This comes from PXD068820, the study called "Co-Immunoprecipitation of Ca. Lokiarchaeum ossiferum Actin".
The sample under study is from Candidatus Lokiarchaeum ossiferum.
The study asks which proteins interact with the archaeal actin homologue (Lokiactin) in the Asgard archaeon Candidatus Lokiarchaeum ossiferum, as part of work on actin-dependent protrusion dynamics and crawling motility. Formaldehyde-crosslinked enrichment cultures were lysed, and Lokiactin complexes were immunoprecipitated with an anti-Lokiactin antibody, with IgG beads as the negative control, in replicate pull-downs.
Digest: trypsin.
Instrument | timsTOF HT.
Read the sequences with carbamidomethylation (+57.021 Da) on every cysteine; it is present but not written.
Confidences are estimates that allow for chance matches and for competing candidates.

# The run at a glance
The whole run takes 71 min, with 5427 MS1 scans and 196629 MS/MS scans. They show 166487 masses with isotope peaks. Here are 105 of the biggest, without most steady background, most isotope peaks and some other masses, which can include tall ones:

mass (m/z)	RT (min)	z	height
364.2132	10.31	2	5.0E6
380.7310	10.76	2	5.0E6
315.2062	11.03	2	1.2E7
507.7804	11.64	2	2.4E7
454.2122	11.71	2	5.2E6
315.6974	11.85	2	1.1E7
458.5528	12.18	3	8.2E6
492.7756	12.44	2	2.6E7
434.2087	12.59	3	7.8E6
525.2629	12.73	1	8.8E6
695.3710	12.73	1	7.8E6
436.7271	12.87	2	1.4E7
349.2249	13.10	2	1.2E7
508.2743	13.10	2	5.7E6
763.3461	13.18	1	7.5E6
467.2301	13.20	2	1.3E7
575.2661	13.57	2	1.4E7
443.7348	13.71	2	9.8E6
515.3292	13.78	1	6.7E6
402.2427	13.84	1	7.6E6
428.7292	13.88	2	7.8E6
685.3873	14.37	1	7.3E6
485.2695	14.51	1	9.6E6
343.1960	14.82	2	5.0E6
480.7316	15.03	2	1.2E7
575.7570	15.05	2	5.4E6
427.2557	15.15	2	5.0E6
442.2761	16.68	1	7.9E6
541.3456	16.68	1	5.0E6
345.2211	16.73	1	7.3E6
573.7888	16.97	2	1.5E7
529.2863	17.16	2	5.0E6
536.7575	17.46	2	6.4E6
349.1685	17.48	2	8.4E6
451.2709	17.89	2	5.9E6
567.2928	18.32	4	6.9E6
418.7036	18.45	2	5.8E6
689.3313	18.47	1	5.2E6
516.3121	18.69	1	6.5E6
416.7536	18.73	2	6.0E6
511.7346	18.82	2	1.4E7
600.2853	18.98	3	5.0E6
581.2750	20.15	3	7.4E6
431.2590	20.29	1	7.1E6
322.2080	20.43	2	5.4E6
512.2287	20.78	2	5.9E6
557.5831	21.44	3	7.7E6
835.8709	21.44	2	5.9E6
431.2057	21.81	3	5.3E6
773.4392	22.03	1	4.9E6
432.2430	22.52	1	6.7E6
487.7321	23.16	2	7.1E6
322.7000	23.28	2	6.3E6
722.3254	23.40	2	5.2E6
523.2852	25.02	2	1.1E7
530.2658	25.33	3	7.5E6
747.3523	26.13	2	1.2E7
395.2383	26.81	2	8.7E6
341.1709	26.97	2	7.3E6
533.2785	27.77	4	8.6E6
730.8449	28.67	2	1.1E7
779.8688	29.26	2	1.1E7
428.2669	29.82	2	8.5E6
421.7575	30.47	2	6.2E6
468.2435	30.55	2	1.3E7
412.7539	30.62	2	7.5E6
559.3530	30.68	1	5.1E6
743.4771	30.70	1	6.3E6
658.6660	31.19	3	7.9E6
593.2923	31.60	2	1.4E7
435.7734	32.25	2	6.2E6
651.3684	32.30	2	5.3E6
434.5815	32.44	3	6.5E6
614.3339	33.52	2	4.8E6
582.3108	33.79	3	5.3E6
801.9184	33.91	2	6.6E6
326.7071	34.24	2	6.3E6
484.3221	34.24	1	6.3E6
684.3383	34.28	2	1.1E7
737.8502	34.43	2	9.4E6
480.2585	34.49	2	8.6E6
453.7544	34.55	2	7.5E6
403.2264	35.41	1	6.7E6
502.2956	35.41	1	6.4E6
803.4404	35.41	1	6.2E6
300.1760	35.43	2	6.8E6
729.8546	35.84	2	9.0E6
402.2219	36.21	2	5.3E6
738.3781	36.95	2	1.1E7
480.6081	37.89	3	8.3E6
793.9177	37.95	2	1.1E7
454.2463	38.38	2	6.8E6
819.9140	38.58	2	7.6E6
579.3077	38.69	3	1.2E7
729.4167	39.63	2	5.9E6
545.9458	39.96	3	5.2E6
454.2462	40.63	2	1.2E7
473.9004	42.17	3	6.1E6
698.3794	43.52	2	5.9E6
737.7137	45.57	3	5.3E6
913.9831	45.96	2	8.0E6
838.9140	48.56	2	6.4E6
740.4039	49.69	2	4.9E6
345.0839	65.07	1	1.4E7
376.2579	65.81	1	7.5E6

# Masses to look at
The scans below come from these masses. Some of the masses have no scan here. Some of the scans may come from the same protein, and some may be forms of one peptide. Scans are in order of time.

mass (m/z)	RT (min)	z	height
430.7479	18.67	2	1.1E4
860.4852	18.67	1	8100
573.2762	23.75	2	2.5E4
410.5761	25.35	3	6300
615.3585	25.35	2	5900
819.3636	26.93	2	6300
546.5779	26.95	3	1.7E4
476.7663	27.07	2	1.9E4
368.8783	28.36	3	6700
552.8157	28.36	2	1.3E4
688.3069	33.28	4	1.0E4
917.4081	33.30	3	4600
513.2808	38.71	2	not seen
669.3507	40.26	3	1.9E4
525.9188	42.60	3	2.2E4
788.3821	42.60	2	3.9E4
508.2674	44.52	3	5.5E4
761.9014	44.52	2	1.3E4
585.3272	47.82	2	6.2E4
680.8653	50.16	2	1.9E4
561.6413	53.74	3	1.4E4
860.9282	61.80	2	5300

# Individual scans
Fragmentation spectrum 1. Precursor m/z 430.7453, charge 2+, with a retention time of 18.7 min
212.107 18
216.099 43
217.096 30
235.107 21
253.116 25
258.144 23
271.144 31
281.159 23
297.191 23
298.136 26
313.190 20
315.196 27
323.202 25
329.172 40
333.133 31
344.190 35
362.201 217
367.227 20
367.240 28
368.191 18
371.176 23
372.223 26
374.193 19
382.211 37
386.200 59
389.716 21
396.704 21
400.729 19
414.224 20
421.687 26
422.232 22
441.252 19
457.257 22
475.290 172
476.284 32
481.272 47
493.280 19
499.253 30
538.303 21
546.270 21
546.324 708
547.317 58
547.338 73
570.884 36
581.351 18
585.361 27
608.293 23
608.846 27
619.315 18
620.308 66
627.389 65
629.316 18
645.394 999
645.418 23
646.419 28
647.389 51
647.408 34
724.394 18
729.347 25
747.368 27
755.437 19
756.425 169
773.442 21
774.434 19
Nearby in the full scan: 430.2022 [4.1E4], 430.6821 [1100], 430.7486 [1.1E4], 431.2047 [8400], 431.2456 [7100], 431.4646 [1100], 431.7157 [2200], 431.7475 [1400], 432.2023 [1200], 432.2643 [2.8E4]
Ranking:
1) SQVALGSAK (0.99)
Assigned peaks: 362.201 (y4), 475.290 (y5), 546.324 (y6), 645.394 (y7), 323.202 (y7^2+), 773.442 (y8), 216.099 (b2), 386.200 (b4), 344.190 (y4-H2O), 627.389 (y7-H2O), 755.437 (y8-H2O), 756.425 (y8-NH3), 298.136 (b3-NH3), 368.191 (b4-H2O), 481.272 (b5-H2O), 538.303 (b6-H2O), 422.232 (p-NH3^2+), 258.144 (internal LGS)

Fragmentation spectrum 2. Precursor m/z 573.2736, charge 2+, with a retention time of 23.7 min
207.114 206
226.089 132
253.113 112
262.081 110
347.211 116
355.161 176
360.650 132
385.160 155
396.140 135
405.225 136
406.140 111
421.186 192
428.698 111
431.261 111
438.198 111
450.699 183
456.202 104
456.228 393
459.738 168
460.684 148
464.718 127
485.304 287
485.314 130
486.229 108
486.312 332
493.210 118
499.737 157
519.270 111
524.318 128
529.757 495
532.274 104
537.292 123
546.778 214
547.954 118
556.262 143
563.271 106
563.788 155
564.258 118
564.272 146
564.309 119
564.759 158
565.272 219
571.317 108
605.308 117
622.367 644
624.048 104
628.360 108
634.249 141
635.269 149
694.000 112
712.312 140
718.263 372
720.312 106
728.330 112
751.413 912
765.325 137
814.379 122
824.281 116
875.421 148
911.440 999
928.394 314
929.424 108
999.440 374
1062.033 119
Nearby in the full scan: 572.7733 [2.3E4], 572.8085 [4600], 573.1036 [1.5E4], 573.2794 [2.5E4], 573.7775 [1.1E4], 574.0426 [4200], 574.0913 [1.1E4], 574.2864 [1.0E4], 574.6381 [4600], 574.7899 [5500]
Ranking:
1) SFCEHGPLAK (0.99)
Assigned peaks: 485.304 (y5), 622.367 (y6), 751.413 (y7), 911.440 (y8), 456.228 (y8^2+), 529.757 (y9^2+), 718.263 (b6), 928.394 (b8), 999.440 (b9), 207.114 (a2), 564.272 (p-H2O^2+), 564.759 (p-NH3^2+), 405.225 (internal HGPL), 421.186 (internal EHGP)

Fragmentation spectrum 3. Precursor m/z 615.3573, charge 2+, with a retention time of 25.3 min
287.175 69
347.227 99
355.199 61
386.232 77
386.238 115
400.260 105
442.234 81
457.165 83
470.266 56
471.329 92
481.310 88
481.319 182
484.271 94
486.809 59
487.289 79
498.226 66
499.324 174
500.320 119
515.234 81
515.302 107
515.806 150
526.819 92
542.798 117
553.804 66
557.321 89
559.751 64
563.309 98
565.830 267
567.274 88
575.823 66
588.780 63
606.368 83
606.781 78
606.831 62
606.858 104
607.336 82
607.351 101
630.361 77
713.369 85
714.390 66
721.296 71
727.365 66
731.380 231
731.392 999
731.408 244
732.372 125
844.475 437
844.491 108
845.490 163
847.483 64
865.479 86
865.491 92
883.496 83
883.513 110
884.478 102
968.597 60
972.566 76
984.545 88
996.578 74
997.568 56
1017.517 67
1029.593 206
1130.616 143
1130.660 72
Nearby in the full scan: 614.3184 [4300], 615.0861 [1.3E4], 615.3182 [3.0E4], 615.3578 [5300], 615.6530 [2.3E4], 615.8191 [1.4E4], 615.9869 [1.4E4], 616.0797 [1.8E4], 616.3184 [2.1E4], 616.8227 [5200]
Ranking:
1) VTGKLPASELSK (0.99)
Assigned peaks: 347.227 (y3), 563.309 (y5), 731.392 (y7), 844.475 (y8), 972.566 (y9), 1029.593 (y10), 515.302 (y10^2+), 1130.660 (y11), 565.830 (y11^2+), 386.238 (b4), 499.324 (b5), 883.496 (b9), 996.578 (b10), 713.369 (y7-H2O), 557.321 (y11-NH3^2+), 481.310 (b5-H2O), 865.479 (b9-H2O), 471.329 (a5)

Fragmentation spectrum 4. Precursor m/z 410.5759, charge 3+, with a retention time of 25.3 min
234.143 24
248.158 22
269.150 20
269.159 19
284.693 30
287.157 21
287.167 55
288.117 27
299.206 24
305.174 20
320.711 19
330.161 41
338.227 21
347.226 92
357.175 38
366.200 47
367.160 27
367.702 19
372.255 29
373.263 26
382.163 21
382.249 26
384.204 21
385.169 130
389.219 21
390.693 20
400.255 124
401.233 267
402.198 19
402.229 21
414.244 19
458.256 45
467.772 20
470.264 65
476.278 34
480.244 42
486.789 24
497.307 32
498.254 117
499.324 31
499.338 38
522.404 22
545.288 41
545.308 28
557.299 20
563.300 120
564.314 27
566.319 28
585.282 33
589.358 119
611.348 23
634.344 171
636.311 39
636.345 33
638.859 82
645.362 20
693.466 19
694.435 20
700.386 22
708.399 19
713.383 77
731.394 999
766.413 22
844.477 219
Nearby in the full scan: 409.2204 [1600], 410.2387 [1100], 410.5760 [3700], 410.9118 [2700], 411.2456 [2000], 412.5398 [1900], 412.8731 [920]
The same neutral mass as scan 3, in a different charge state and at about the same time. The peaks in common include that scan's b5, y3, y5, y7 and y8.
Ranking:
1) VTGKLPASELSK (0.99)
Assigned peaks: 234.143 (y2), 347.226 (y3), 476.278 (y4), 563.300 (y5), 634.344 (y6), 731.394 (y7), 366.200 (y7^2+), 844.477 (y8), 486.789 (y9^2+), 499.324 (b5), 458.256 (y4-H2O), 545.288 (y5-H2O), 713.383 (y7-H2O), 288.117 (internal ASE), 299.206 (internal GKL), 385.169 (internal PASE), 400.255 (internal TGKL), 498.254 (internal PASEL)

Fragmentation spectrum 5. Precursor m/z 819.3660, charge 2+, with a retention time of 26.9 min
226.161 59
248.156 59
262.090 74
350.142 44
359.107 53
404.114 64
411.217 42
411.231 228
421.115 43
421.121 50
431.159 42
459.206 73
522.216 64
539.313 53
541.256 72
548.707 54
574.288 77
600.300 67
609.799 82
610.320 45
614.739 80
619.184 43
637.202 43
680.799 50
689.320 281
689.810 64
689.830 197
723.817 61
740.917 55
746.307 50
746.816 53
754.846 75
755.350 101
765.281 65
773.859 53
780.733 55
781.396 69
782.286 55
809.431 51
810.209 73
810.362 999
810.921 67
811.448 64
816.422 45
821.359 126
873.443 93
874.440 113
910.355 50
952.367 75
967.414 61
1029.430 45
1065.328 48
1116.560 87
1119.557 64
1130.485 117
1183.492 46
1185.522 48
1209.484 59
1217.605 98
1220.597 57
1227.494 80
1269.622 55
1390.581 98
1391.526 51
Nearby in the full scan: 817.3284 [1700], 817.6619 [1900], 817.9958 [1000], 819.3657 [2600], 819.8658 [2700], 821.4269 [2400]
Ranking:
1) EMCTDKGELYYTK (0.99)
Assigned peaks: 248.156 (y2), 411.217 (y3), 574.288 (y4), 816.422 (y6), 873.443 (y7), 1116.560 (y9), 1217.605 (y10), 689.320 (y11^2+), 754.846 (y12^2+), 421.121 (b3), 637.202 (b5), 765.281 (b6), 1227.494 (b10), 1390.581 (b11), 746.307 (b12^2+), 600.300 (y10-H2O^2+), 680.799 (y11-NH3^2+), 619.184 (b5-H2O), 1209.484 (b10-H2O), 810.362 (p-H2O^2+), 755.350 (y12^2+ 13C)

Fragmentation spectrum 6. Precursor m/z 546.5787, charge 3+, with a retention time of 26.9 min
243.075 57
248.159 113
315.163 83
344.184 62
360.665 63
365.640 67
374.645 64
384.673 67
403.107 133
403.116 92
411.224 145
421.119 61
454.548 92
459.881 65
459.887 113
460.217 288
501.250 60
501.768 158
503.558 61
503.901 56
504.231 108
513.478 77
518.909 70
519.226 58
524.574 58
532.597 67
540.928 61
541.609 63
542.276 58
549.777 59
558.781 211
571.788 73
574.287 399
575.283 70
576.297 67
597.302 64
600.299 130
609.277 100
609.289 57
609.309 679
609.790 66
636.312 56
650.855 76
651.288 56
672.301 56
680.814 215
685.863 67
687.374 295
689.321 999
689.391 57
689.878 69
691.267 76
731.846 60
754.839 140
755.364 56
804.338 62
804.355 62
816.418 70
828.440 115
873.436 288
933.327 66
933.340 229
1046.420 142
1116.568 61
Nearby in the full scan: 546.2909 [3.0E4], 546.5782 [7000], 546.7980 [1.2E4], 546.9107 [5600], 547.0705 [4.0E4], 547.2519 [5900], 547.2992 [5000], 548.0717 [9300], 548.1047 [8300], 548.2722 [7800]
Same neutral mass as scan 5, at another charge and at about the same time. Recurring here: scan 5's y2, y3, y4, y6, y7, y9, y11^2+ and y12^2+.
Ranking:
1) EMCTDKGELYYTK (0.99)
Assigned peaks: 248.159 (y2), 411.224 (y3), 574.287 (y4), 687.374 (y5), 344.184 (y5^2+), 816.418 (y6), 873.436 (y7), 1116.568 (y9), 558.781 (y9^2+), 609.309 (y10^2+), 689.321 (y11^2+), 459.881 (y11^3+), 754.839 (y12^2+), 421.119 (b3), 549.777 (y9-H2O^2+), 600.299 (y10-H2O^2+), 680.814 (y11-NH3^2+), 243.075 (b2-H2O), 403.107 (b3-H2O), 933.340 (b8-H2O), 1046.420 (b9-H2O)

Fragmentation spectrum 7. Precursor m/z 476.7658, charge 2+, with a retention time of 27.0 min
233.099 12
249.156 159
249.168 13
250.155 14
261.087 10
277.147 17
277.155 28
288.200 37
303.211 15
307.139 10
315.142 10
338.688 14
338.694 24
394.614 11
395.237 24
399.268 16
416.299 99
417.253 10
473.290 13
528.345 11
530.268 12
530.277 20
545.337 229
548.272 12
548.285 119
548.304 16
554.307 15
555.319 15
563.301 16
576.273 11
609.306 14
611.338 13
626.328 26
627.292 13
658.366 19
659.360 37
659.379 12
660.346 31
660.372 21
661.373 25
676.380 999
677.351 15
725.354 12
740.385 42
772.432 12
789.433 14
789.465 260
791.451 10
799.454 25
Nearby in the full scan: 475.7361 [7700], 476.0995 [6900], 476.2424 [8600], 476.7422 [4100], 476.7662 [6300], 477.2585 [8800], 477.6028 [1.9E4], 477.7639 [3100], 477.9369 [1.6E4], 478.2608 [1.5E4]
Ranking:
1) YIMEIRK (0.99)
Assigned peaks: 303.211 (y2), 416.299 (y3), 545.337 (y4), 676.380 (y5), 338.694 (y5^2+), 789.465 (y6), 395.237 (y6^2+), 277.155 (b2), 399.268 (y3-NH3), 658.366 (y5-H2O), 659.360 (y5-NH3), 772.432 (y6-NH3), 249.156 (a2), 530.277 (internal MEIR)

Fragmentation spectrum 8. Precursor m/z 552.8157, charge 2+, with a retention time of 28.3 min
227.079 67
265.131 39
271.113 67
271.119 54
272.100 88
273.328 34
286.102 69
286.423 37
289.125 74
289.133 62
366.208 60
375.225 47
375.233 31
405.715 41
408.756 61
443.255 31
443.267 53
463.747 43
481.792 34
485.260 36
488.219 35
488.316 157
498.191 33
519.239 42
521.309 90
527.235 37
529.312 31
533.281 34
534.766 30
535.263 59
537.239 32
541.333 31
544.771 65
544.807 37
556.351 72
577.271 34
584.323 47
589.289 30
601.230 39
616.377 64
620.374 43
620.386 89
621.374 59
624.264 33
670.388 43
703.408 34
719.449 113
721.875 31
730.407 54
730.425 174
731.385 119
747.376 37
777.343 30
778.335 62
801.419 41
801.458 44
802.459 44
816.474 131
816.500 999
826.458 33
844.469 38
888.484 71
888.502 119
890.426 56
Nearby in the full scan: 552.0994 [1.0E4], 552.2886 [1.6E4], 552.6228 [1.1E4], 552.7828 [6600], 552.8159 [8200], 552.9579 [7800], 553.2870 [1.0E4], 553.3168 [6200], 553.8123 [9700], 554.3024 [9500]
Ranking:
1) CKPVVFINK (0.99)
Assigned peaks: 521.309 (y4), 620.374 (y5), 719.449 (y6), 816.500 (y7), 408.756 (y7^2+), 289.133 (b2), 485.260 (b4), 584.323 (b5), 731.385 (b6), 844.469 (b7), 271.119 (b2-H2O), 826.458 (b7-H2O), 443.267 (internal PVVF), 556.351 (internal PVVFI), 670.388 (internal PVVFIN)

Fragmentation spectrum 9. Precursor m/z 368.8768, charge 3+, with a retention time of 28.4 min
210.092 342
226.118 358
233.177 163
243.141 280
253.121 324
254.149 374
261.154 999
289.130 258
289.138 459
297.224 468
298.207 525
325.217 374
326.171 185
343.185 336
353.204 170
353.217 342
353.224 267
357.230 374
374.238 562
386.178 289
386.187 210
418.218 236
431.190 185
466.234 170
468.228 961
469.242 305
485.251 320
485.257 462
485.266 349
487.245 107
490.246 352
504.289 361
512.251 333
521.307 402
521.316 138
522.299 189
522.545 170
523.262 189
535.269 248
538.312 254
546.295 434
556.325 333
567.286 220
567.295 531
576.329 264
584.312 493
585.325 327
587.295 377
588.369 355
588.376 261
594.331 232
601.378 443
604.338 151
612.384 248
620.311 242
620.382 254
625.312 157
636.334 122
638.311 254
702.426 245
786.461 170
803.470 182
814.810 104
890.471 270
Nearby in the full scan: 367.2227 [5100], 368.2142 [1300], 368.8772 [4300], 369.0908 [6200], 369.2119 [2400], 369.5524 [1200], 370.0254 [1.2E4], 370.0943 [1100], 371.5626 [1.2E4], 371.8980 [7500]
The same neutral mass as scan 8, in a different charge state and at about the same time. Recurring here: scan 8's b2, b4, b5, y4 and y5.
Ranking:
1) CKPVVFINK (0.98)
Assigned peaks: 261.154 (y2), 374.238 (y3), 521.307 (y4), 620.382 (y5), 289.130 (b2), 386.187 (b3), 485.257 (b4), 584.312 (b5), 504.289 (y4-NH3), 702.426 (y6-NH3), 468.228 (b4-NH3), 567.295 (b5-NH3), 556.325 (a5)

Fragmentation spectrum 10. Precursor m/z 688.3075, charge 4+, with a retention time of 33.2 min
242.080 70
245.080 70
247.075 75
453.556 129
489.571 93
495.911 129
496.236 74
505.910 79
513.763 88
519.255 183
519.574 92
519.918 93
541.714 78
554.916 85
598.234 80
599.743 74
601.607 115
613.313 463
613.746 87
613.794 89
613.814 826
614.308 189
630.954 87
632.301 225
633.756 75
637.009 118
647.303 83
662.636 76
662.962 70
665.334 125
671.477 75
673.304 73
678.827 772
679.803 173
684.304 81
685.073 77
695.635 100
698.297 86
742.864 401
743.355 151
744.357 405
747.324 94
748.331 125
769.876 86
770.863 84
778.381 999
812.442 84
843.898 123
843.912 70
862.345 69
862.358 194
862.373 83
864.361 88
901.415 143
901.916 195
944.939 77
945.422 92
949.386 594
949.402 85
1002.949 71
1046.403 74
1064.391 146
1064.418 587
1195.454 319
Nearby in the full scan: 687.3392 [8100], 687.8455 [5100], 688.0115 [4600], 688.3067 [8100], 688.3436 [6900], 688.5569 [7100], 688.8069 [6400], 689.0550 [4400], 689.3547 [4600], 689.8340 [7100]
Ranking:
1) RAGLMRPEDAGAMQAMDSDDEEQAR (0.90)
Assigned peaks: 632.301 (y5), 747.324 (y6), 862.358 (y7), 949.386 (y8), 1064.418 (y9), 1195.454 (y10), 598.234 (y10^2+), 633.756 (y11^2+), 513.763 (b9^2+), 613.313 (b12^2+), 678.827 (b13^2+), 742.864 (b14^2+), 778.381 (b15^2+), 519.255 (b15^3+), 843.898 (b16^2+), 901.415 (b17^2+), 944.939 (b18^2+), 1046.403 (y9-H2O), 769.876 (b15-NH3^2+), 245.080 (internal ED), 247.075 (internal MD), 901.916 (b17^2+ 13C)

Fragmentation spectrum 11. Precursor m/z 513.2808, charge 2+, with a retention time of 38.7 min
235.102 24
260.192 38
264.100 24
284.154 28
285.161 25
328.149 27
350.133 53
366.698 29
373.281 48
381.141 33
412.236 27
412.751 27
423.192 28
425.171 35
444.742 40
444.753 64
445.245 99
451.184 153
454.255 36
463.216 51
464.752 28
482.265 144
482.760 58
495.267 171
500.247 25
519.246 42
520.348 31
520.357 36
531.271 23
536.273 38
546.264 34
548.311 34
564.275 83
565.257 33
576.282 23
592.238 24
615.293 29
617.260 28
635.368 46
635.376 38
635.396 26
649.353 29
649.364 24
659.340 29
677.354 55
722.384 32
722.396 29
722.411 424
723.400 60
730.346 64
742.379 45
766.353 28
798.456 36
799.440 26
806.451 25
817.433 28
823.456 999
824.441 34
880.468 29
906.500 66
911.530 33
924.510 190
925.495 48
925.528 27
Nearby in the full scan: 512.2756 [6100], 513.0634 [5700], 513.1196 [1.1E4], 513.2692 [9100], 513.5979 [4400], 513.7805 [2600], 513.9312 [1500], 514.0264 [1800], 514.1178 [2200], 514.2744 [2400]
Ranking:
1) TTTSDFLLK (0.99)
Assigned peaks: 260.192 (y2), 373.281 (y3), 520.348 (y4), 635.376 (y5), 722.411 (y6), 823.456 (y7), 412.236 (y7^2+), 924.510 (y8), 766.353 (b7), 906.500 (y8-H2O), 350.133 (internal SDF), 451.184 (internal TSDF), 463.216 (internal SDFL)

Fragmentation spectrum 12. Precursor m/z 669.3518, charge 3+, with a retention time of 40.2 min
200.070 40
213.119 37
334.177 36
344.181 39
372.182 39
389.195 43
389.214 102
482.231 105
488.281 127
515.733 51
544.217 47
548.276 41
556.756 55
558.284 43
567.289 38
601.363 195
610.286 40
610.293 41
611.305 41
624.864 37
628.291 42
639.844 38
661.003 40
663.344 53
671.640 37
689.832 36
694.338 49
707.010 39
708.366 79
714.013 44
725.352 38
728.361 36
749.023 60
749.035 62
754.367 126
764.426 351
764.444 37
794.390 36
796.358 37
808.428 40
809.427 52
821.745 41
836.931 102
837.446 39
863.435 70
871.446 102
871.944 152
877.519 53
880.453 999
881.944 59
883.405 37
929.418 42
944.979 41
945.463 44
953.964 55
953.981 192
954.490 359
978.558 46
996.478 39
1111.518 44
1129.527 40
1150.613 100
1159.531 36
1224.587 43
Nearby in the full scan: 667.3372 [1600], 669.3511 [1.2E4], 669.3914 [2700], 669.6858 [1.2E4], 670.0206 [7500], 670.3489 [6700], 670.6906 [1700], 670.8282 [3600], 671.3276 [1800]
Ranking:
1) VFSGSLHQGDTIYLVNQK (0.99)
Assigned peaks: 389.214 (y3), 488.281 (y4), 601.363 (y5), 764.426 (y6), 877.519 (y7), 978.558 (y8), 1150.613 (y10), 639.844 (y11^2+), 708.366 (y12^2+), 808.428 (y14^2+), 836.931 (y15^2+), 880.453 (y16^2+), 953.981 (y17^2+), 334.177 (b3), 728.361 (b7), 1129.527 (b11), 809.427 (b15^2+), 372.182 (y3-NH3), 567.289 (y10-NH3^2+), 871.446 (y16-H2O^2+), 871.944 (y16-NH3^2+), 944.979 (y17-H2O^2+), 945.463 (y17-NH3^2+), 1111.518 (b11-H2O), 556.756 (b11-NH3^2+), 1224.587 (b12-H2O), 694.338 (b13-H2O^2+), 663.344 (p-H2O^3+), 954.490 (y17^2+ 13C)

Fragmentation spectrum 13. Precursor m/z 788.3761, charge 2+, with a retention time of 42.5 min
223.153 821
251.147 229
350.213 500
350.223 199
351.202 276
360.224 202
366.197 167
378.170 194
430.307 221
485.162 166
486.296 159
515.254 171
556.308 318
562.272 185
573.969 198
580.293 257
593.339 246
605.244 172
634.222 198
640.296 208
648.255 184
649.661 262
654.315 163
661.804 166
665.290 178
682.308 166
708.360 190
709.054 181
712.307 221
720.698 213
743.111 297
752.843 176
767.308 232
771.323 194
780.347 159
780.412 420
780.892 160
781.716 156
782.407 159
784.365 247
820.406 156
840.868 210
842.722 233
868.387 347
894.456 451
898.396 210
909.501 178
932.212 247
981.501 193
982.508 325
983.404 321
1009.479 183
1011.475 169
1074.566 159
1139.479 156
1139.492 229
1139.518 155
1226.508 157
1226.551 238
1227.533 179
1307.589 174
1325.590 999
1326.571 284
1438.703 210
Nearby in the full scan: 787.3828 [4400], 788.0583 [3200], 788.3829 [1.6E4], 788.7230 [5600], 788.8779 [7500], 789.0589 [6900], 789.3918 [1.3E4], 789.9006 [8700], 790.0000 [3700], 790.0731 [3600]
Ranking:
1) HIVSGVDWDTDFGK (0.99)
Assigned peaks: 351.202 (y3), 682.308 (y6), 868.387 (y7), 983.404 (y8), 1139.492 (y10), 1226.551 (y11), 1325.590 (y12), 1438.703 (y13), 251.147 (b2), 350.223 (b3), 593.339 (b6), 708.360 (b7), 894.456 (b8), 1009.479 (b9), 665.290 (y6-NH3), 1307.589 (y12-H2O), 223.153 (a2)

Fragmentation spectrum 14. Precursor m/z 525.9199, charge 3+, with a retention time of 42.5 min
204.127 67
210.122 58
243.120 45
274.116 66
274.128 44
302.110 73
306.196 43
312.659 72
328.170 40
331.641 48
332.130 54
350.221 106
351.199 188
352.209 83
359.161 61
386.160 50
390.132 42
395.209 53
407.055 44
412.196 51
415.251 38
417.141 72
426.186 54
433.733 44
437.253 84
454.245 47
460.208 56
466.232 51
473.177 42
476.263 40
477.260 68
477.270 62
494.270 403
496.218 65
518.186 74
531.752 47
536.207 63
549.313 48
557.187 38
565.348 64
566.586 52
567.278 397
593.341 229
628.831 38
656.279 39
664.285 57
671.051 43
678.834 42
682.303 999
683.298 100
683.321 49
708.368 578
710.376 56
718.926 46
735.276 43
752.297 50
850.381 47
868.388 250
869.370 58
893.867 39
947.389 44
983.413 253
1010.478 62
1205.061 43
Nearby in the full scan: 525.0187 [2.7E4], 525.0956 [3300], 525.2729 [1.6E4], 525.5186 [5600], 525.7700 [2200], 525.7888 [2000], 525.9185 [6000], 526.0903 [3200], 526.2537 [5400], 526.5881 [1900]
Same neutral mass as scan 13, in a different charge state and at about the same time. The peaks in common include that scan's b3, b6, b7, y3, y6, y7 and y8.
Ranking:
1) HIVSGVDWDTDFGK (0.99)
Assigned peaks: 351.199 (y3), 466.232 (y4), 567.278 (y5), 682.303 (y6), 868.388 (y7), 983.413 (y8), 350.221 (b3), 437.253 (b4), 494.270 (b5), 593.341 (b6), 708.368 (b7), 664.285 (y6-H2O), 850.381 (y7-H2O), 426.186 (y7-NH3^2+), 210.122 (b4-H2O^2+), 476.263 (b5-H2O), 565.348 (a6), 417.141 (internal DWD), 518.186 (internal DWDT)

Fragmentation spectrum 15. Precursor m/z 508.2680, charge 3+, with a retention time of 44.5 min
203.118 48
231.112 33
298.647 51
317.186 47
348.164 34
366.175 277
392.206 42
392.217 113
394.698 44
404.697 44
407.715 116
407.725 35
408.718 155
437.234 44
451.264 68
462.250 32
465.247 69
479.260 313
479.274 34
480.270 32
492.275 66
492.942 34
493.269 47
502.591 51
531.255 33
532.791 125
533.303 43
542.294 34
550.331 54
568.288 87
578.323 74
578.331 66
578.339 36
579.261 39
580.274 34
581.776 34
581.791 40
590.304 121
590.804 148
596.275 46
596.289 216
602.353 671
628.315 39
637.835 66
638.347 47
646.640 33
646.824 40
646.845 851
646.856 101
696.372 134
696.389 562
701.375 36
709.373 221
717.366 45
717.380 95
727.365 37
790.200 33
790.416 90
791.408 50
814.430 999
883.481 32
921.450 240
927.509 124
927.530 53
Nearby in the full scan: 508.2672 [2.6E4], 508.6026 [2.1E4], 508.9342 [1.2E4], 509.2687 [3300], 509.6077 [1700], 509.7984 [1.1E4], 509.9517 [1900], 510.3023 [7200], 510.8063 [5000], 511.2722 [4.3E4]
Ranking:
1) MVIDHLPDPITGSK (0.99)
Assigned peaks: 392.217 (y4), 602.353 (y6), 717.380 (y7), 814.430 (y8), 407.715 (y8^2+), 927.509 (y9), 532.791 (y10^2+), 590.304 (y11^2+), 646.845 (y12^2+), 696.372 (y13^2+), 231.112 (b2), 596.289 (b5), 298.647 (b5^2+), 709.373 (b6), 921.450 (b8), 581.791 (y11-NH3^2+), 637.835 (y12-H2O^2+), 203.118 (a2), 568.288 (a5), 502.591 (p-NH3^3+), 366.175 (internal IDH), 465.247 (internal VIDH), 479.260 (internal IDHL), 590.804 (y11^2+ 13C)

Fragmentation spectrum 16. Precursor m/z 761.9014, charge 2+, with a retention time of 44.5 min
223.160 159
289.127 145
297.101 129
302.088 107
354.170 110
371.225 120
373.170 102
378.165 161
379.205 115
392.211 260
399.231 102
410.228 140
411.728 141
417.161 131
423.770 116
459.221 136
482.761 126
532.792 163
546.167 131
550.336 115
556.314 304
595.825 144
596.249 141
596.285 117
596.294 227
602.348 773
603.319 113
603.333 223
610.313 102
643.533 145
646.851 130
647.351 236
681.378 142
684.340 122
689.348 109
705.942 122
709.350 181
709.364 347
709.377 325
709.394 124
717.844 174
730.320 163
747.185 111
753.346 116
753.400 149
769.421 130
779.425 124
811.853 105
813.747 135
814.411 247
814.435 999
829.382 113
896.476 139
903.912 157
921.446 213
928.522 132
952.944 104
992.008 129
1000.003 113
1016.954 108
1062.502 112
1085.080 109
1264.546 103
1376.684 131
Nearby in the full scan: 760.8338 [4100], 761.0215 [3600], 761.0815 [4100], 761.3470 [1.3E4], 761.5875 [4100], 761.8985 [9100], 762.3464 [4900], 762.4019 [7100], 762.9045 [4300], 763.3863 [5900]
The same neutral mass as scan 15, at another charge and at about the same time. Shared peaks include scan 15's b5, b6, b8, y4, y6, y8, y10^2+ and y12^2+.
Ranking:
1) MVIDHLPDPITGSK (0.99)
Assigned peaks: 392.211 (y4), 602.348 (y6), 814.435 (y8), 532.792 (y10^2+), 646.851 (y12^2+), 459.221 (b4), 596.285 (b5), 709.364 (b6), 921.446 (b8), 1376.684 (b13), 681.378 (a6), 753.400 (p-NH3^2+)

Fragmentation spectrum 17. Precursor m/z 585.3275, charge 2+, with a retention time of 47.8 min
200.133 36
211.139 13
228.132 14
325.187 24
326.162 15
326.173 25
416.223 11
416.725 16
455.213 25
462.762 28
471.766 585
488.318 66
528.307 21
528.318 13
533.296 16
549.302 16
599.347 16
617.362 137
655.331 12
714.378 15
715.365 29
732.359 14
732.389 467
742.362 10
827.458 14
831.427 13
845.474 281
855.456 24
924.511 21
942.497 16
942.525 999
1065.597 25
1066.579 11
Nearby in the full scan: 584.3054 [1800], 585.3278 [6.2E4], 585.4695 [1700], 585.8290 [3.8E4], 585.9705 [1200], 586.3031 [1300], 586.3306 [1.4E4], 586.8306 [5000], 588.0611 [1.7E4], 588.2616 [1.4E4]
Ranking:
1) NLPLDESLLR (0.99)
Assigned peaks: 488.318 (y4), 617.362 (y5), 732.389 (y6), 845.474 (y7), 942.525 (y8), 471.766 (y8^2+), 528.307 (y9^2+), 228.132 (b2), 325.187 (b3), 599.347 (y5-H2O), 714.378 (y6-H2O), 715.365 (y6-NH3), 827.458 (y7-H2O), 924.511 (y8-H2O), 462.762 (y8-H2O^2+), 326.173 (internal PLD), 455.213 (internal PLDE), 655.331 (internal PLDESL)

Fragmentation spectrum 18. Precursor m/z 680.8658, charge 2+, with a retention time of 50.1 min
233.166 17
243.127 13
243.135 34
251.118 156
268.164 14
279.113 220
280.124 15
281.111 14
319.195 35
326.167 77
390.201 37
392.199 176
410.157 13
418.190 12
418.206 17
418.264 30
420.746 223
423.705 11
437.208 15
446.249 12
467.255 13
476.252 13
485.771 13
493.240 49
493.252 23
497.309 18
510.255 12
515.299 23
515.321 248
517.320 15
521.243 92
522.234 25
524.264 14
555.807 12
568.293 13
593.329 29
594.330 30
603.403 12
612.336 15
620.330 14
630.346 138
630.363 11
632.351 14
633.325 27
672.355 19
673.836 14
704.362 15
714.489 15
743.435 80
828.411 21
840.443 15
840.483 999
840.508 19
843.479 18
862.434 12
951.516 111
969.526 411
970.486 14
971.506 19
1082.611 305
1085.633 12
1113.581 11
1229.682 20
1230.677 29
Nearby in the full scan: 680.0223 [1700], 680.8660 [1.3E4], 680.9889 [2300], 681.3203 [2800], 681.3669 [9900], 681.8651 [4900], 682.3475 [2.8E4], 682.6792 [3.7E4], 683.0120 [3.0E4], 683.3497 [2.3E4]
Ranking:
1) MFIEPLDPVATK (0.99)
Assigned peaks: 319.195 (y3), 418.264 (y4), 515.321 (y5), 630.346 (y6), 743.435 (y7), 840.483 (y8), 420.746 (y8^2+), 969.526 (y9), 1082.611 (y10), 1229.682 (y11), 279.113 (b2), 392.199 (b3), 521.243 (b4), 1113.581 (b10), 497.309 (y5-H2O), 612.336 (y6-H2O), 951.516 (y9-H2O), 476.252 (y9-H2O^2+), 828.411 (b7-H2O), 251.118 (a2), 493.252 (a4), 672.355 (p-NH3^2+), 243.135 (internal IE), 268.164 (internal PVA), 390.201 (internal FIE), 593.329 (internal PLDPVA), 1230.677 (y11 13C)

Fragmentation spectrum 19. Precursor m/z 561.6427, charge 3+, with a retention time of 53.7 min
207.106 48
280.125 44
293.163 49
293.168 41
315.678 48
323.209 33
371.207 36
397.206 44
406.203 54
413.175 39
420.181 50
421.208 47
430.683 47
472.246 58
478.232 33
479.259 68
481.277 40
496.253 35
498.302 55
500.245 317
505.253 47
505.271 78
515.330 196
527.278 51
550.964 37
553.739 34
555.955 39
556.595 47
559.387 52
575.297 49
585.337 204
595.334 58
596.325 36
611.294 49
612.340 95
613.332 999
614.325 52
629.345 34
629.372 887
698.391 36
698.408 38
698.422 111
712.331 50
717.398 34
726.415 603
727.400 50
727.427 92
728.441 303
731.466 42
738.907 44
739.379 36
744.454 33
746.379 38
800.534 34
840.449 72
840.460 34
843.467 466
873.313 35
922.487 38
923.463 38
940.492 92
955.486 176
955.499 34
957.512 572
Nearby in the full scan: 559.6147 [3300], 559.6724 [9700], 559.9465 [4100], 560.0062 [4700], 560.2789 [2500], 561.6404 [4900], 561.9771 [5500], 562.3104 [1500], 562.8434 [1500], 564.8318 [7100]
Ranking:
1) RVDEIINDVNNLIR (0.99)
Assigned peaks: 515.330 (y4), 629.372 (y5), 728.441 (y6), 843.467 (y7), 957.512 (y8), 479.259 (y8^2+), 371.207 (b3), 500.245 (b4), 613.332 (b5), 726.415 (b6), 840.460 (b7), 955.486 (b8), 498.302 (y4-NH3), 612.340 (y5-NH3), 940.492 (y8-NH3), 585.337 (a5), 698.422 (a6)

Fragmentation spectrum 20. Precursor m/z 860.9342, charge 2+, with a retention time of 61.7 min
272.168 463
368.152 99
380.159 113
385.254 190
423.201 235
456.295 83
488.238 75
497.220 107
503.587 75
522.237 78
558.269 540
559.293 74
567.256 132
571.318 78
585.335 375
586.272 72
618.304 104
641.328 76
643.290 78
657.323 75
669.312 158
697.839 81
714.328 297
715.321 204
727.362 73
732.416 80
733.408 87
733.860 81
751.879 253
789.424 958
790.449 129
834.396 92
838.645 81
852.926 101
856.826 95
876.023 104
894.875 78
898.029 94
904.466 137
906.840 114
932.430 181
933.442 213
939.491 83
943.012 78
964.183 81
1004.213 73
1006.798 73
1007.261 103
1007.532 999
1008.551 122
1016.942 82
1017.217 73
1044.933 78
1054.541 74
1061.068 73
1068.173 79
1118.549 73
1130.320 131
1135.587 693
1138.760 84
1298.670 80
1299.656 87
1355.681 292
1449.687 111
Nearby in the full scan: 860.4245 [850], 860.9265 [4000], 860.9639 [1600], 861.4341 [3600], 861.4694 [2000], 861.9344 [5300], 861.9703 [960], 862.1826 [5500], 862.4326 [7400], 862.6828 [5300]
Ranking:
1) AFFGYQFAGFEAIPR (0.99)
Assigned peaks: 272.168 (y2), 385.254 (y3), 456.295 (y4), 585.335 (y5), 732.416 (y6), 789.424 (y7), 1007.532 (y9), 1135.587 (y10), 1298.670 (y11), 1355.681 (y12), 751.879 (y13^2+), 423.201 (b4), 586.272 (b5), 714.328 (b6), 932.430 (b8), 1449.687 (b13), 1118.549 (y10-NH3), 559.293 (y10-H2O^2+), 641.328 (y11-NH3^2+), 558.269 (a5)

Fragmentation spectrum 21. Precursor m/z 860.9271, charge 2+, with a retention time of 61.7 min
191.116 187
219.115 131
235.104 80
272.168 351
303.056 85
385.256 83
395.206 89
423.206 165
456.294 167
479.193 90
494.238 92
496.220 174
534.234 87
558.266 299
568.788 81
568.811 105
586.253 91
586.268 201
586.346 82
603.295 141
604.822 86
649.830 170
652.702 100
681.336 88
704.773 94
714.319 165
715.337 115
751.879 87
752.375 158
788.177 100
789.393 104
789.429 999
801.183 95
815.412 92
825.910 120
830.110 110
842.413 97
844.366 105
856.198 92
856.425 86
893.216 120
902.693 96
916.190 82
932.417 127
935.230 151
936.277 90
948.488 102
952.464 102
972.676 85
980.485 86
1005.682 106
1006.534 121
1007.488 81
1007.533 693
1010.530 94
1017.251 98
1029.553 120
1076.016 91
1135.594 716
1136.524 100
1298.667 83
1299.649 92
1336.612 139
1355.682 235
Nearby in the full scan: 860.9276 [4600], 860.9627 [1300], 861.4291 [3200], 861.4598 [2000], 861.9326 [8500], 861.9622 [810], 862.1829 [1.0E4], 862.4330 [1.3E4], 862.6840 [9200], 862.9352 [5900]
The same precursor as scan 20 and at about the same time. The peaks in common include that scan's y3, y4, y7, y9, y10, y11, y12 and y13^2+.
Ranking:
1) AFFGYQFAGFEAIPR (0.99)
Assigned peaks: 272.168 (y2), 385.256 (y3), 456.294 (y4), 789.429 (y7), 1007.533 (y9), 1135.594 (y10), 1298.667 (y11), 649.830 (y11^2+), 1355.682 (y12), 751.879 (y13^2+), 219.115 (b2), 423.206 (b4), 586.268 (b5), 714.319 (b6), 932.417 (b8), 1136.524 (b10), 1336.612 (b12), 844.366 (b7-NH3), 191.116 (a2), 395.206 (a4), 496.220 (internal FGYQ), 752.375 (y13^2+ 13C)

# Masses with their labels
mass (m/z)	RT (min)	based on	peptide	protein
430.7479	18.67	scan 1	SQVALGSAK	Elongation factor 2 (A0ABY6HN09)
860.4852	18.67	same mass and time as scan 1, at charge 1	SQVALGSAK	Elongation factor 2 (A0ABY6HN09)
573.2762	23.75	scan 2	SFCEHGPLAK	Elongation factor 2 (A0ABY6HN09)
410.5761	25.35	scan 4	VTGKLPASELSK	Elongation factor 2 (A0ABY6HN09)
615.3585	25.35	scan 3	VTGKLPASELSK	Elongation factor 2 (A0ABY6HN09)
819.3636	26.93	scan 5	EMCTDKGELYYTK	Elongation factor 2 (A0ABY6HN09)
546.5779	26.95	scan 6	EMCTDKGELYYTK	Elongation factor 2 (A0ABY6HN09)
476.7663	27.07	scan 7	YIMEIRK	Elongation factor 2 (A0ABY6HN09)
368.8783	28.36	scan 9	CKPVVFINK	Elongation factor 2 (A0ABY6HN09)
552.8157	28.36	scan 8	CKPVVFINK	Elongation factor 2 (A0ABY6HN09)
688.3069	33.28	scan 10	RAGLMRPEDAGAMQAMDSDDEEQAR	Elongation factor 2 (A0ABY6HN09)
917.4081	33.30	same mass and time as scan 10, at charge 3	RAGLMRPEDAGAMQAMDSDDEEQAR	Elongation factor 2 (A0ABY6HN09)
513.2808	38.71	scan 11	TTTSDFLLK	Elongation factor 2 (A0ABY6HN09)
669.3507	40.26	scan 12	VFSGSLHQGDTIYLVNQK	Elongation factor 2 (A0ABY6HN09)
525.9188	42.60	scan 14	HIVSGVDWDTDFGK	Elongation factor 2 (A0ABY6HN09)
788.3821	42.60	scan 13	HIVSGVDWDTDFGK	Elongation factor 2 (A0ABY6HN09)
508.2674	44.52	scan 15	MVIDHLPDPITGSK	Elongation factor 2 (A0ABY6HN09)
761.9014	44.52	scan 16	MVIDHLPDPITGSK	Elongation factor 2 (A0ABY6HN09)
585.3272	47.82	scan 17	NLPLDESLLR	Elongation factor 2 (A0ABY6HN09)
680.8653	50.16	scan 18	MFIEPLDPVATK	Elongation factor 2 (A0ABY6HN09)
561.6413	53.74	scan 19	RVDEIINDVNNLIR	Elongation factor 2 (A0ABY6HN09)
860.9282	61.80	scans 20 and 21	AFFGYQFAGFEAIPR	Elongation factor 2 (A0ABY6HN09)

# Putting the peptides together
- Scans 1, 2, 3, 4, 5, 6, 7, 8, 9, 10, 11, 12, 13, 14, 15, 16, 17, 18, 19, 20 and 21: 15 peptides of Elongation factor 2 (NEF87_001175, A0ABY6HN09). These scans cover residues 36-69, 148-156, 174-187, 203-211, 246-269, 274-287, 320-337, 481-493, 503-514, 580-589, 677-688, 702-716 and 722-728 of its 750 residues.